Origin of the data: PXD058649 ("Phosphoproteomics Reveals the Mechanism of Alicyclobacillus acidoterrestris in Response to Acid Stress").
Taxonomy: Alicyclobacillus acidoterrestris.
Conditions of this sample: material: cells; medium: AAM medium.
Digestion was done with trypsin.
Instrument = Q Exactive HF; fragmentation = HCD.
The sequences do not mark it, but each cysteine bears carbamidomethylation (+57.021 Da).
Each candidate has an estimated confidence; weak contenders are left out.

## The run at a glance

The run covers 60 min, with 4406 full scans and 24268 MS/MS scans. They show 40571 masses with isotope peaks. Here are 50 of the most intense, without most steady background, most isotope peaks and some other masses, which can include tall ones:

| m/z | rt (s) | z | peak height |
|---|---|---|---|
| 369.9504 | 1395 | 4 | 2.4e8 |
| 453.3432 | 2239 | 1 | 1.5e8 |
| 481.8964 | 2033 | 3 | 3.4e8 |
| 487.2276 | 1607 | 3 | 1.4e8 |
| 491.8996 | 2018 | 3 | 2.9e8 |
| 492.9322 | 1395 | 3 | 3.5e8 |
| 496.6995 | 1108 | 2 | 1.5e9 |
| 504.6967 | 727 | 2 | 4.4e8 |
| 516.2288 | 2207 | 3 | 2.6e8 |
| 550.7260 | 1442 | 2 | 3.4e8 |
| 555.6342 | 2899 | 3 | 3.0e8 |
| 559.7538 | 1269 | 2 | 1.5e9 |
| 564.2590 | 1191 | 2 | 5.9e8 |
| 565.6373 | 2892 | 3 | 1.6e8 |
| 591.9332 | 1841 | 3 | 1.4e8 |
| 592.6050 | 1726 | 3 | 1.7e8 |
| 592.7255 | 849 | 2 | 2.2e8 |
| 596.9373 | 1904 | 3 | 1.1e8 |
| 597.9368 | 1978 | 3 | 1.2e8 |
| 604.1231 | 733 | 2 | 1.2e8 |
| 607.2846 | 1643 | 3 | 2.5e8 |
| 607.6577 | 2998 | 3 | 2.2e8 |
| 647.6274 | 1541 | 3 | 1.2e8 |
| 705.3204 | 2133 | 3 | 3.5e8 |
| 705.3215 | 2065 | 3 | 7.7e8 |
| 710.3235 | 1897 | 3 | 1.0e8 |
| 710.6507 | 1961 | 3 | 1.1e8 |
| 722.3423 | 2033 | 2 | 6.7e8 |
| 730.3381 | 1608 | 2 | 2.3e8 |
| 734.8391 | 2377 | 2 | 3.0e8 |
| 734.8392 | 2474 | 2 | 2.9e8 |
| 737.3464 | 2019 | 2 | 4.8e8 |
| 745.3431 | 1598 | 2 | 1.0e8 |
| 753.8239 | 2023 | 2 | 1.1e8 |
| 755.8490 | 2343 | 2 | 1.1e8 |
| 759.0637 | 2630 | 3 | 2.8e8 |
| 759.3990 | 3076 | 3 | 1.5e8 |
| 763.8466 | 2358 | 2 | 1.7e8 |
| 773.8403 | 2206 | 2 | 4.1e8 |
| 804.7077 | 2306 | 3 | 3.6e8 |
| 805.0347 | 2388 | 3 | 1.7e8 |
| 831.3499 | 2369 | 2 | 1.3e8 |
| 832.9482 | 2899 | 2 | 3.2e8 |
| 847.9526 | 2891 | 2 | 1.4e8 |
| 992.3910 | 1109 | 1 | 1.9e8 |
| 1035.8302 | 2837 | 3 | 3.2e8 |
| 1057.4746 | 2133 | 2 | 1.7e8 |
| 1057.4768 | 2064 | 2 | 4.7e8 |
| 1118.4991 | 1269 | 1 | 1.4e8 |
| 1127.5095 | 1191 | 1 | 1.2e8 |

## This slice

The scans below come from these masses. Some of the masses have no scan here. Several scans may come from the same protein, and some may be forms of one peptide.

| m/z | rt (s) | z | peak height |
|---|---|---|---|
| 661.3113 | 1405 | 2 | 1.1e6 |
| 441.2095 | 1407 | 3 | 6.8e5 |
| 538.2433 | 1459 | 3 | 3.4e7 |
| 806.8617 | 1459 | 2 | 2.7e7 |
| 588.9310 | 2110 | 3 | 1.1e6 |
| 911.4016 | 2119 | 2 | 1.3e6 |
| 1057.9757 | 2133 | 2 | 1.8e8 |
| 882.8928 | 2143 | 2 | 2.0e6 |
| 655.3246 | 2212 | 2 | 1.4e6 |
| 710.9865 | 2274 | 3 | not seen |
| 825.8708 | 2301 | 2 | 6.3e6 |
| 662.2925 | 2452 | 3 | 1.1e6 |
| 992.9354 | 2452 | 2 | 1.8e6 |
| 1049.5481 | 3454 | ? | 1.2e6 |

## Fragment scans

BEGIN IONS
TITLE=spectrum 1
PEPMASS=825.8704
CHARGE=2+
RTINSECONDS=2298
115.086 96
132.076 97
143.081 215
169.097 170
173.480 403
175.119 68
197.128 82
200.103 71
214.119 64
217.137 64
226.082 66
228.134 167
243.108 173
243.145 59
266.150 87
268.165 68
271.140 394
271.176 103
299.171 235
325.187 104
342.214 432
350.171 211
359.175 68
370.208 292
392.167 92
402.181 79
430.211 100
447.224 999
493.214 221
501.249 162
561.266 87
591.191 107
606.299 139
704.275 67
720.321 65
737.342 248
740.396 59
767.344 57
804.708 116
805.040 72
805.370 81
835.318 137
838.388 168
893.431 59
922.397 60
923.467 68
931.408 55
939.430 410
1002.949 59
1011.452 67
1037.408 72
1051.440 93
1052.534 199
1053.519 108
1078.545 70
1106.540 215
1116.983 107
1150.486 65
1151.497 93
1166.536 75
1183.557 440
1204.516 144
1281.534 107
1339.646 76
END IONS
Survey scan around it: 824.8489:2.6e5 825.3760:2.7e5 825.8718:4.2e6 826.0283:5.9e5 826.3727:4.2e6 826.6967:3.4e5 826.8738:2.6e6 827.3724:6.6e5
Assigned peaks:
350.171 → y3
447.224 → y4
561.266 → y5
1037.408 → y9
1150.486 → y10
1281.534 → y11
143.081 → b2
214.119 → b3
271.140 → b4
370.208 → b5
501.249 → b6
1204.516 → b12
767.344 → y7-H3PO4
838.388 → y8-H3PO4
939.430 → y9-H3PO4
1183.557 → y11-H3PO4
1339.646 → y13-H3PO4
1106.540 → b12-H3PO4
115.086 → a2
243.145 → a4
342.214 → a5
169.097 → int PA
200.103 → int AAG
228.134 → int AGV
266.150 → int PPA
299.171 → int AAGV
359.175 → int AGVM
Call: AAAGVMITAS(+79.97)HNPPAY - confident
Source protein: phosphoglucomutase (alpha-D-glucose-1,6-bisphosphate-dependent) (K1I37_19615, T0BS99)

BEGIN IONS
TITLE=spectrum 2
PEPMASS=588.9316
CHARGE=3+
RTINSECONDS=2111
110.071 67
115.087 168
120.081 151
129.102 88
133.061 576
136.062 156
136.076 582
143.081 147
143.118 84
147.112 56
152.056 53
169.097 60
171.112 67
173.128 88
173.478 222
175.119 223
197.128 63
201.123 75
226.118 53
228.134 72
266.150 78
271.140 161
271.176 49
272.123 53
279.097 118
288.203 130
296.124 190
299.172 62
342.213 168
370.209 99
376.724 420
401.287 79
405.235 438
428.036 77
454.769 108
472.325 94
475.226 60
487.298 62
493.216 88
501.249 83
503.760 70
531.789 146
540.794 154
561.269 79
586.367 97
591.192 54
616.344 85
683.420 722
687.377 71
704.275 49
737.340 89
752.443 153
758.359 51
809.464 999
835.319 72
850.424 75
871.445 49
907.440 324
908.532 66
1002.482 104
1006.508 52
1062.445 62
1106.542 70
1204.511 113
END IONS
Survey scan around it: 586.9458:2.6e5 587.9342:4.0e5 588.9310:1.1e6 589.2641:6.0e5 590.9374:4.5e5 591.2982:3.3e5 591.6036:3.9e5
Assigned peaks:
133.061 → y1
296.124 → y2
561.269 → y5
143.081 → b2
271.140 → b4
370.209 → b5
501.249 → b6
1204.511 → b12
279.097 → y2-NH3
1106.542 → b12-H3PO4
115.087 → a2
342.213 → a5
228.134 → int AGV
266.150 → int PPA
299.172 → int AAGV
110.071 → imm H
136.076 → imm Y
Call: AAAGVMIT(+79.97)ASHNPPAYN - possible; alternatively AAAGVMITAS(+79.97)HNPPAYN - possible
The doubt is over which residue is modified.
Source protein: phosphoglucomutase (alpha-D-glucose-1,6-bisphosphate-dependent) (K1I37_19615, T0BS99)

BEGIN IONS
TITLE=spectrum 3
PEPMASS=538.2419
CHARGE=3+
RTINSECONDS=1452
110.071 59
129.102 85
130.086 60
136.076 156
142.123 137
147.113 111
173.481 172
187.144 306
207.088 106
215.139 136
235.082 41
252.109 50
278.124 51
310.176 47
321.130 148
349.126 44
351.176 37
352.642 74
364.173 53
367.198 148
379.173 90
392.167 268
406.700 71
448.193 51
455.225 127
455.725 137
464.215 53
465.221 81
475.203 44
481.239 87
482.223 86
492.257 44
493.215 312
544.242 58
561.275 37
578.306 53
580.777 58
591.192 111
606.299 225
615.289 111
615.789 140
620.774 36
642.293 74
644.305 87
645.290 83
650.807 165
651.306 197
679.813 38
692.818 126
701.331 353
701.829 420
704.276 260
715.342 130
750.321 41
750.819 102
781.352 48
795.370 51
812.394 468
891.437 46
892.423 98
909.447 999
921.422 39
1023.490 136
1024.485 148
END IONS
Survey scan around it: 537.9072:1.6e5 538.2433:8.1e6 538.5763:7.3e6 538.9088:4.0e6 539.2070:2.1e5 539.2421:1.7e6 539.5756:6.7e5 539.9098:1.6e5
Assigned peaks:
147.113 → y1
310.176 → y2
367.198 → y3
481.239 → y4
644.305 → y5
715.342 → y6
812.394 → y7
406.700 → y7²⁺
909.447 → y8
455.225 → y8²⁺
1023.490 → y9
580.777 → y10²⁺
750.321 → y13²⁺
215.139 → b2
704.276 → b6
352.642 → b6²⁺
129.102 → y1-H2O
130.086 → y1-NH3
464.215 → y4-NH3
795.370 → y7-NH3
892.423 → y8-NH3
615.289 → y11-H3PO4²⁺
650.807 → y12-H3PO4²⁺
701.331 → y13-H3PO4²⁺
492.257 → b5-H3PO4
606.299 → b6-H3PO4
392.167 → b7-H2O²⁺
187.144 → a2
252.109 → int HN
110.071 → imm H
136.076 → imm Y
455.725 → y8²⁺ 13C
615.789 → y11-H3PO4²⁺ 13C
651.306 → y12-H3PO4²⁺ 13C
701.829 → y13-H3PO4²⁺ 13C
1024.485 → y9 13C
Call: ITAS(+79.97)HNPPAYNGYK - confident
Source protein: phosphoglucomutase (alpha-D-glucose-1,6-bisphosphate-dependent) (K1I37_19615, T0BS99)

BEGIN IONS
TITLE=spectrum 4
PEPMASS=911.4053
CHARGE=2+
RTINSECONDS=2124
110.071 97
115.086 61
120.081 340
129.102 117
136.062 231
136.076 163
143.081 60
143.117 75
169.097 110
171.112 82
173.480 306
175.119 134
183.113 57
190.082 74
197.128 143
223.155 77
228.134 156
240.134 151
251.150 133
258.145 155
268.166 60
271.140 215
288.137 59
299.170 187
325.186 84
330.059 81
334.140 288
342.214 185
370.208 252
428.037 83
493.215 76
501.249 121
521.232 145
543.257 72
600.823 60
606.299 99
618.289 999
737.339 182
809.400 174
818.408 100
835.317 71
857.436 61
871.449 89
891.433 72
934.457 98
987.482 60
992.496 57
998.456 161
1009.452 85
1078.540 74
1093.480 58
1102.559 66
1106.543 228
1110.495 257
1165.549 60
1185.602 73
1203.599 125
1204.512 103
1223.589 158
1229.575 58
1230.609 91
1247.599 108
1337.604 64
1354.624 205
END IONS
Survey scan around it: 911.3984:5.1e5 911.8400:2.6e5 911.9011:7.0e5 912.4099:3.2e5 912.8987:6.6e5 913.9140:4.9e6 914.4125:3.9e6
Against scan 1, this peptide measures about 171.07 Da heavier. The peaks in common include that scan's b2, b4, b5, b6 and b12. Moved by the same mass: that scan's y3 to 521.232 (y5 here), y4 to 618.289 (y6 here).
Assigned peaks:
190.082 → y2
521.232 → y5
618.289 → y6
143.081 → b2
271.140 → b4
370.208 → b5
501.249 → b6
1204.512 → b12
1009.452 → y10-H3PO4
1110.495 → y11-H3PO4
1223.589 → y12-H3PO4
1354.624 → y13-H3PO4
992.496 → b11-H3PO4
1106.543 → b12-H3PO4
1203.599 → b13-H3PO4
115.086 → a2
342.214 → a5
228.134 → int AGV
288.137 → int GVM
299.170 → int AAGV
543.257 → int PPAYN
110.071 → imm H
136.076 → imm Y
Call: AAAGVMITAS(+79.97)HNPPAYNG - likely; alternatively AAAGVMIT(+79.97)ASHNPPAYNG - unlikely
The doubt is over which residue is modified.
Source protein: phosphoglucomutase (alpha-D-glucose-1,6-bisphosphate-dependent) (K1I37_19615, T0BS99)

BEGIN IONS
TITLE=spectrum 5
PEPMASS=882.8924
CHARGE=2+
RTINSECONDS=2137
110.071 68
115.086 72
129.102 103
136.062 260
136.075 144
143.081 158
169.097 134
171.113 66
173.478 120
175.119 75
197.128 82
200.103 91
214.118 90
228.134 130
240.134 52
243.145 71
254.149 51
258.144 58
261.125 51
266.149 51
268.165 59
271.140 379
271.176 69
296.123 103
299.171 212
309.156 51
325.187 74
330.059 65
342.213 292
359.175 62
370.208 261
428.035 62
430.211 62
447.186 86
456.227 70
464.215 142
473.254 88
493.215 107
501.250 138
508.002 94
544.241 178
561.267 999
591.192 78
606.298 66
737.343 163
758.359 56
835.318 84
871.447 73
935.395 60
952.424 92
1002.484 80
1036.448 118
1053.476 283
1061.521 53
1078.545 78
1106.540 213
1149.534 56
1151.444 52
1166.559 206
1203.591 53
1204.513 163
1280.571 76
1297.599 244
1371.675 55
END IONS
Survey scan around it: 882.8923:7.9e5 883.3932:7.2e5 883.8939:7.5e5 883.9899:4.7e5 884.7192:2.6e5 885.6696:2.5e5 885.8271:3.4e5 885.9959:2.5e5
Relative to scan 1, the neutral mass is about 114.04 Da heavier. Shared peaks include scan 1's b2, b3, b4, b5, b6 and b12. Moved by the same mass: that scan's y3 to 464.215 (y4 here), y4 to 561.267 (y5 here), y9 to 1151.444 (y10 here).
Assigned peaks:
296.123 → y2
464.215 → y4
561.267 → y5
1151.444 → y10
143.081 → b2
214.118 → b3
271.140 → b4
370.208 → b5
501.250 → b6
1204.513 → b12
447.186 → y4-NH3
544.241 → y5-NH3
952.424 → y9-H3PO4
1053.476 → y10-H3PO4
1166.559 → y11-H3PO4
1297.599 → y12-H3PO4
1106.540 → b12-H3PO4
1203.591 → b13-H3PO4
1371.675 → b15-H3PO4
115.086 → a2
243.145 → a4
342.213 → a5
473.254 → a6
169.097 → int PA
200.103 → int AAG
228.134 → int AGV
266.149 → int PPA
299.171 → int AAGV
309.156 → int NPP
359.175 → int AGVM
110.071 → imm H
136.075 → imm Y
Call: AAAGVMITAS(+79.97)HNPPAYN - probable; alternatively AAAGVMIT(+79.97)ASHNPPAYN - unlikely
The doubt is over which residue is modified.
Source protein: phosphoglucomutase (alpha-D-glucose-1,6-bisphosphate-dependent) (K1I37_19615, T0BS99)

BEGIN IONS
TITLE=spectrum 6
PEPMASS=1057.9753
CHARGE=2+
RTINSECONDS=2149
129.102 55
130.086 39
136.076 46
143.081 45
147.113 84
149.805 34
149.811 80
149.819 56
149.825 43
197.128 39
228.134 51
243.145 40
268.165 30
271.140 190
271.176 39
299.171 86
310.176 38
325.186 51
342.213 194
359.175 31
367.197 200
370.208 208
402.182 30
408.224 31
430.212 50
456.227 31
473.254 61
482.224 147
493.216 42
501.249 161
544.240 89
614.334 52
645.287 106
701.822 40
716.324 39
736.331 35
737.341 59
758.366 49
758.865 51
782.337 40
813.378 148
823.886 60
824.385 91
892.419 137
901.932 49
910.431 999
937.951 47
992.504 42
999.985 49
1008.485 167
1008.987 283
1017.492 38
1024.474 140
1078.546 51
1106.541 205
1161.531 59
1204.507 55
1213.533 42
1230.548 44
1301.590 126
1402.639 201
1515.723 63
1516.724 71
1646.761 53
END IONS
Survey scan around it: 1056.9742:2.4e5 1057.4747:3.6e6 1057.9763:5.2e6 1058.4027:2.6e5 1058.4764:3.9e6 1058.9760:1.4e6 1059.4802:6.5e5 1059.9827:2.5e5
Assigned peaks:
147.113 → y1
310.176 → y2
367.197 → y3
482.224 → y4
645.287 → y5
716.324 → y6
813.378 → y7
910.431 → y8
1024.474 → y9
1161.531 → y10
143.081 → b2
271.140 → b4
370.208 → b5
501.249 → b6
614.334 → b7
1204.507 → b12
129.102 → y1-H2O
130.086 → y1-NH3
1230.548 → y11-H3PO4
1402.639 → y13-H3PO4
701.822 → y13-H3PO4²⁺
1515.723 → y14-H3PO4
758.366 → y14-H3PO4²⁺
1646.761 → y15-H3PO4
823.886 → y15-H3PO4²⁺
901.932 → y17-H3PO4²⁺
992.504 → b11-H3PO4
1106.541 → b12-H3PO4
243.145 → a4
342.213 → a5
473.254 → a6
1008.485 → precursor-H3PO4²⁺
228.134 → int AGV
299.171 → int AAGV
359.175 → int AGVM
544.240 → int PPAYN(+0.98)
136.076 → imm Y
758.865 → y14-H3PO4²⁺ 13C
824.385 → y15-H3PO4²⁺ 13C
1008.987 → precursor-H3PO4²⁺ 13C
1516.724 → y14-H3PO4 13C
Call: AAAGVMITAS(+79.97)HNPPAYN(+0.98)GYK picked at isotope +1 - probable
Source protein: phosphoglucomutase (alpha-D-glucose-1,6-bisphosphate-dependent) (K1I37_19615, T0BS99)

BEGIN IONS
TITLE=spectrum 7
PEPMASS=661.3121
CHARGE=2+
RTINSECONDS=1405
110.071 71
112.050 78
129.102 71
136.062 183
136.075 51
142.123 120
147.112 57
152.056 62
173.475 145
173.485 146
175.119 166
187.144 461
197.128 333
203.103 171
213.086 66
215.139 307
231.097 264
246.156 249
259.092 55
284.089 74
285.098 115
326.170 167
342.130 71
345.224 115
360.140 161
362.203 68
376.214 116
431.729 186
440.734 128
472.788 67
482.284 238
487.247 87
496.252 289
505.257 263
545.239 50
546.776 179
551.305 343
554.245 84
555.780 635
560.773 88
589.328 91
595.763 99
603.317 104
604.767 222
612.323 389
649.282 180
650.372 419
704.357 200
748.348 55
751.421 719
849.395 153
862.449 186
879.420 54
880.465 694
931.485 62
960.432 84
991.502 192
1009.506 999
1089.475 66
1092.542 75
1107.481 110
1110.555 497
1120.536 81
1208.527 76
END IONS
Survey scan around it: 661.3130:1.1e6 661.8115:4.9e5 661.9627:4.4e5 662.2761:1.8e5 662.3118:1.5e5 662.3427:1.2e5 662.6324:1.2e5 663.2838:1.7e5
Assigned peaks:
175.119 → y1
246.156 → y2
345.224 → y3
482.284 → y4
649.282 → y5
748.348 → y6
849.395 → y7
1107.481 → y9
554.245 → y9²⁺
1208.527 → y10
604.767 → y10²⁺
215.139 → b2
551.305 → y5-H3PO4
650.372 → y6-H3PO4
751.421 → y7-H3PO4
376.214 → y7-H3PO4²⁺
880.465 → y8-H3PO4
960.432 → y8-H2O
440.734 → y8-H3PO4²⁺
1009.506 → y9-H3PO4
1089.475 → y9-H2O
505.257 → y9-H3PO4²⁺
545.239 → y9-H2O²⁺
1110.555 → y10-H3PO4
555.780 → y10-H3PO4²⁺
595.763 → y10-H2O²⁺
197.128 → b2-H2O
326.170 → b3-H2O
879.420 → b8-H3PO4
187.144 → a2
612.323 → precursor-H3PO4²⁺
203.103 → int TE-CO
213.086 → int TE-H2O
231.097 → int TE
259.092 → int EE
342.130 → int TEE-H2O
360.140 → int TEE
110.071 → imm H
Call: ITEETVS(+79.97)HVAR - confident
Source protein: Aspartyl/glutamyl-tRNA(Asn/Gln) amidotransferase subunit C (gatC, T0BQU9)

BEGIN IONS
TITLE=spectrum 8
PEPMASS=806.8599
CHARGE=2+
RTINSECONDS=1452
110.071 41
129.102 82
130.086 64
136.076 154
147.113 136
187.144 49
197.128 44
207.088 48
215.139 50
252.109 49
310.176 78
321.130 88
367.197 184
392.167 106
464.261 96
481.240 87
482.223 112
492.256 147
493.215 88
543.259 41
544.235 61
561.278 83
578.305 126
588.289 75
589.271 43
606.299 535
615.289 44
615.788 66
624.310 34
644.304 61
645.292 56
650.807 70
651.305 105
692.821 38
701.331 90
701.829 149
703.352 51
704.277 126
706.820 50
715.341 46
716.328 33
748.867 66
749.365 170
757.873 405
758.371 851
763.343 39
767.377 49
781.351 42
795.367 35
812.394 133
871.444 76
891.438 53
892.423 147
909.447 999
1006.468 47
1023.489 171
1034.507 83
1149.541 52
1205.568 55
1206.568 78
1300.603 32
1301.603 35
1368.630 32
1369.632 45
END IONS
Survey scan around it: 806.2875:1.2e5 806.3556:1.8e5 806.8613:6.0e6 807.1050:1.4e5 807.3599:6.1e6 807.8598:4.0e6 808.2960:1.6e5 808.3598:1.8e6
The same neutral mass as scan 3, at another charge and at about the same time. Recurring here: scan 3's y2, y3, y4, y5, y6, y7, y8 and y9.
Assigned peaks:
147.113 → y1
310.176 → y2
367.197 → y3
481.240 → y4
644.304 → y5
715.341 → y6
812.394 → y7
909.447 → y8
1023.489 → y9
215.139 → b2
704.277 → b6
129.102 → y1-H2O
130.086 → y1-NH3
795.367 → y7-NH3
892.423 → y8-NH3
1006.468 → y9-NH3
615.289 → y11-H3PO4²⁺
1300.603 → y12-H3PO4
650.807 → y12-H3PO4²⁺
701.331 → y13-H3PO4²⁺
197.128 → b2-H2O
492.256 → b5-H3PO4
606.299 → b6-H3PO4
703.352 → b7-H3PO4
392.167 → b7-H2O²⁺
871.444 → b9-H3PO4
1034.507 → b10-H3PO4
1205.568 → b12-H3PO4
1368.630 → b13-H3PO4
187.144 → a2
757.873 → precursor-H3PO4²⁺
252.109 → int HN
543.259 → int PPAYN
110.071 → imm H
136.076 → imm Y
615.788 → y11-H3PO4²⁺ 13C
651.305 → y12-H3PO4²⁺ 13C
701.829 → y13-H3PO4²⁺ 13C
1206.568 → b12-H3PO4 13C
1301.603 → y12-H3PO4 13C
1369.632 → b13-H3PO4 13C
Call: ITAS(+79.97)HNPPAYNGYK - confident
Source protein: phosphoglucomutase (alpha-D-glucose-1,6-bisphosphate-dependent) (K1I37_19615, T0BS99)

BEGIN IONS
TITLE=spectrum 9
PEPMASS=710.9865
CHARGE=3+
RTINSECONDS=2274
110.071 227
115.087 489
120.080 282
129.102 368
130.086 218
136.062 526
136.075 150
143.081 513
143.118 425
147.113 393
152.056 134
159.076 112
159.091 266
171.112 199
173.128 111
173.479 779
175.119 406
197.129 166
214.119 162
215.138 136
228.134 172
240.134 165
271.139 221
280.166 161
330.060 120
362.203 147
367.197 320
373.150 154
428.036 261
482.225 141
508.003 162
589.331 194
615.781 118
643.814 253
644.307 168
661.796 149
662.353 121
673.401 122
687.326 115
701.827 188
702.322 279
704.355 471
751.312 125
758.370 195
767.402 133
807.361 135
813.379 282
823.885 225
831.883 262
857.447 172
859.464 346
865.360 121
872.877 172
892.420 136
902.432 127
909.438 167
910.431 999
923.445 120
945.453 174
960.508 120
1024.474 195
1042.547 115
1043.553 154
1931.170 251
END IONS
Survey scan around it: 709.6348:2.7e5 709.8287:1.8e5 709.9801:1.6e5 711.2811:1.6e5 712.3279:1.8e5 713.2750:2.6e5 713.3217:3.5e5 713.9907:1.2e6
Assigned peaks:
147.113 → y1
367.197 → y3
482.225 → y4
813.379 → y7
910.431 → y8
1024.474 → y9
807.361 → y14²⁺
143.081 → b2
214.119 → b3
271.139 → b4
129.102 → y1-H2O
130.086 → y1-NH3
615.781 → y11-H3PO4²⁺
701.827 → y13-H3PO4²⁺
758.370 → y14-H3PO4²⁺
831.883 → y15-H3PO4²⁺
945.453 → y18-H3PO4²⁺
115.087 → a2
228.134 → int AGV
110.071 → imm H
136.075 → imm Y
Call: AAAGVM(+15.99)ITAS(+79.97)HNPPAYN(+0.98)GYK picked at isotope +1 - likely
Source protein: phosphoglucomutase (alpha-D-glucose-1,6-bisphosphate-dependent) (K1I37_19615, T0BS99), if the peptide is right

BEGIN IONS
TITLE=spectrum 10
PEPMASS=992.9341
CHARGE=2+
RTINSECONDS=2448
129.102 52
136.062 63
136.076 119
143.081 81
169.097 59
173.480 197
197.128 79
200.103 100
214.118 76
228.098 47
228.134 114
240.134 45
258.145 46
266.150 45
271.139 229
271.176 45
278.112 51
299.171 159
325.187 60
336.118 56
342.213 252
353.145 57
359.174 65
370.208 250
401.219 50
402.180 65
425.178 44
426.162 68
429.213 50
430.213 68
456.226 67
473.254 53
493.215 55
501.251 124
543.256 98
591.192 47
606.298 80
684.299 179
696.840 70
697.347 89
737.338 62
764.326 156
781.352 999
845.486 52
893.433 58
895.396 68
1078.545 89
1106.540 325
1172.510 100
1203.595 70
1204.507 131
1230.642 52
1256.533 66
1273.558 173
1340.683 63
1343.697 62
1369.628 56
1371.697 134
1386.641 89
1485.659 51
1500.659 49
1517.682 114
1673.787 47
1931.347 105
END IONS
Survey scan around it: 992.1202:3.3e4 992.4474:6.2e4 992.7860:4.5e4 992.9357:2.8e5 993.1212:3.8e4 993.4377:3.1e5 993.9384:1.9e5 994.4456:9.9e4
Relative to scan 5, the neutral mass is about 220.08 Da heavier. The peaks in common include scan 5's b2, b3, b4, b5, b6 and b12. Shifted by that mass: that scan's y4 to 684.299 (y6 here), y5 to 781.352 (y7 here).
Assigned peaks:
353.145 → y3
684.299 → y6
781.352 → y7
895.396 → y8
143.081 → b2
214.118 → b3
271.139 → b4
370.208 → b5
501.251 → b6
1204.507 → b12
336.118 → y3-NH3
764.326 → y7-NH3
1172.510 → y11-H3PO4
1273.558 → y12-H3PO4
1386.641 → y13-H3PO4
1517.682 → y14-H3PO4
1673.787 → y16-H3PO4
1106.540 → b12-H3PO4
1203.595 → b13-H3PO4
342.213 → a5
473.254 → a6
169.097 → int PA
200.103 → int AAG
228.134 → int AGV
266.150 → int PPA
278.112 → int YN
299.171 → int AAGV
359.174 → int AGVM
401.219 → int GVMI
429.213 → int PPAY
543.256 → int PPAYN
136.076 → imm Y
Call: AAAGVMITAS(+79.97)HNPPAYNGY - probable; alternatively AAAGVMIT(+79.97)ASHNPPAYNGY - unlikely
The doubt is over which residue is modified.
Source protein: phosphoglucomutase (alpha-D-glucose-1,6-bisphosphate-dependent) (K1I37_19615, T0BS99)

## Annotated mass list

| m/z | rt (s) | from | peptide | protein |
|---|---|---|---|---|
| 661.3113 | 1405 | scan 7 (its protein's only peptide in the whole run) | ITEETVS(+79.97)HVAR | gatC (rests on one peptide) |
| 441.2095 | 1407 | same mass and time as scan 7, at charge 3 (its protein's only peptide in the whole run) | ITEETVS(+79.97)HVAR | gatC (rests on one peptide) |
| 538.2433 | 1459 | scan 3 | ITAS(+79.97)HNPPAYNGYK | phosphoglucomutase (alpha-D-glucose-1,6-bisphosphate-dependent) (T0BS99) |
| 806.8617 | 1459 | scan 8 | ITAS(+79.97)HNPPAYNGYK | phosphoglucomutase (alpha-D-glucose-1,6-bisphosphate-dependent) (T0BS99) |
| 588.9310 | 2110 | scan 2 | AAAGVMIT(+79.97)ASHNPPAYN (site uncertain) | phosphoglucomutase (alpha-D-glucose-1,6-bisphosphate-dependent) (T0BS99) |
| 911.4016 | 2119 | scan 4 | AAAGVMITAS(+79.97)HNPPAYNG (site uncertain) | phosphoglucomutase (alpha-D-glucose-1,6-bisphosphate-dependent) (T0BS99) |
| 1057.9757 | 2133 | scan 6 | AAAGVMITAS(+79.97)HNPPAYN(+0.98)GYK picked at isotope +1 | phosphoglucomutase (alpha-D-glucose-1,6-bisphosphate-dependent) (T0BS99) |
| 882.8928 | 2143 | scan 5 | AAAGVMITAS(+79.97)HNPPAYN (site uncertain) | phosphoglucomutase (alpha-D-glucose-1,6-bisphosphate-dependent) (T0BS99) |
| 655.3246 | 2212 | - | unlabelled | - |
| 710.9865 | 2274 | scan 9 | AAAGVM(+15.99)ITAS(+79.97)HNPPAYN(+0.98)GYK picked at isotope +1 (uncertain) | phosphoglucomutase (alpha-D-glucose-1,6-bisphosphate-dependent) (T0BS99), if the peptide is right |
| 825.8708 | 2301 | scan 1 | AAAGVMITAS(+79.97)HNPPAY | phosphoglucomutase (alpha-D-glucose-1,6-bisphosphate-dependent) (T0BS99) |
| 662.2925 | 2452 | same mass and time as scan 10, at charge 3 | AAAGVMITAS(+79.97)HNPPAYNGY (site uncertain) | phosphoglucomutase (alpha-D-glucose-1,6-bisphosphate-dependent) (T0BS99) |
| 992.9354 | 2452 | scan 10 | AAAGVMITAS(+79.97)HNPPAYNGY (site uncertain) | phosphoglucomutase (alpha-D-glucose-1,6-bisphosphate-dependent) (T0BS99) |
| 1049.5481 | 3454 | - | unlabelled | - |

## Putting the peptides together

- Scans 1, 2, 3, 4, 5, 6, 8 and 10: 6 peptides of phosphoglucomutase (alpha-D-glucose-1,6-bisphosphate-dependent) (K1I37_19615, T0BS99). These scans cover residues 141-160 of its 579 residues. Scan 9 may belong here too.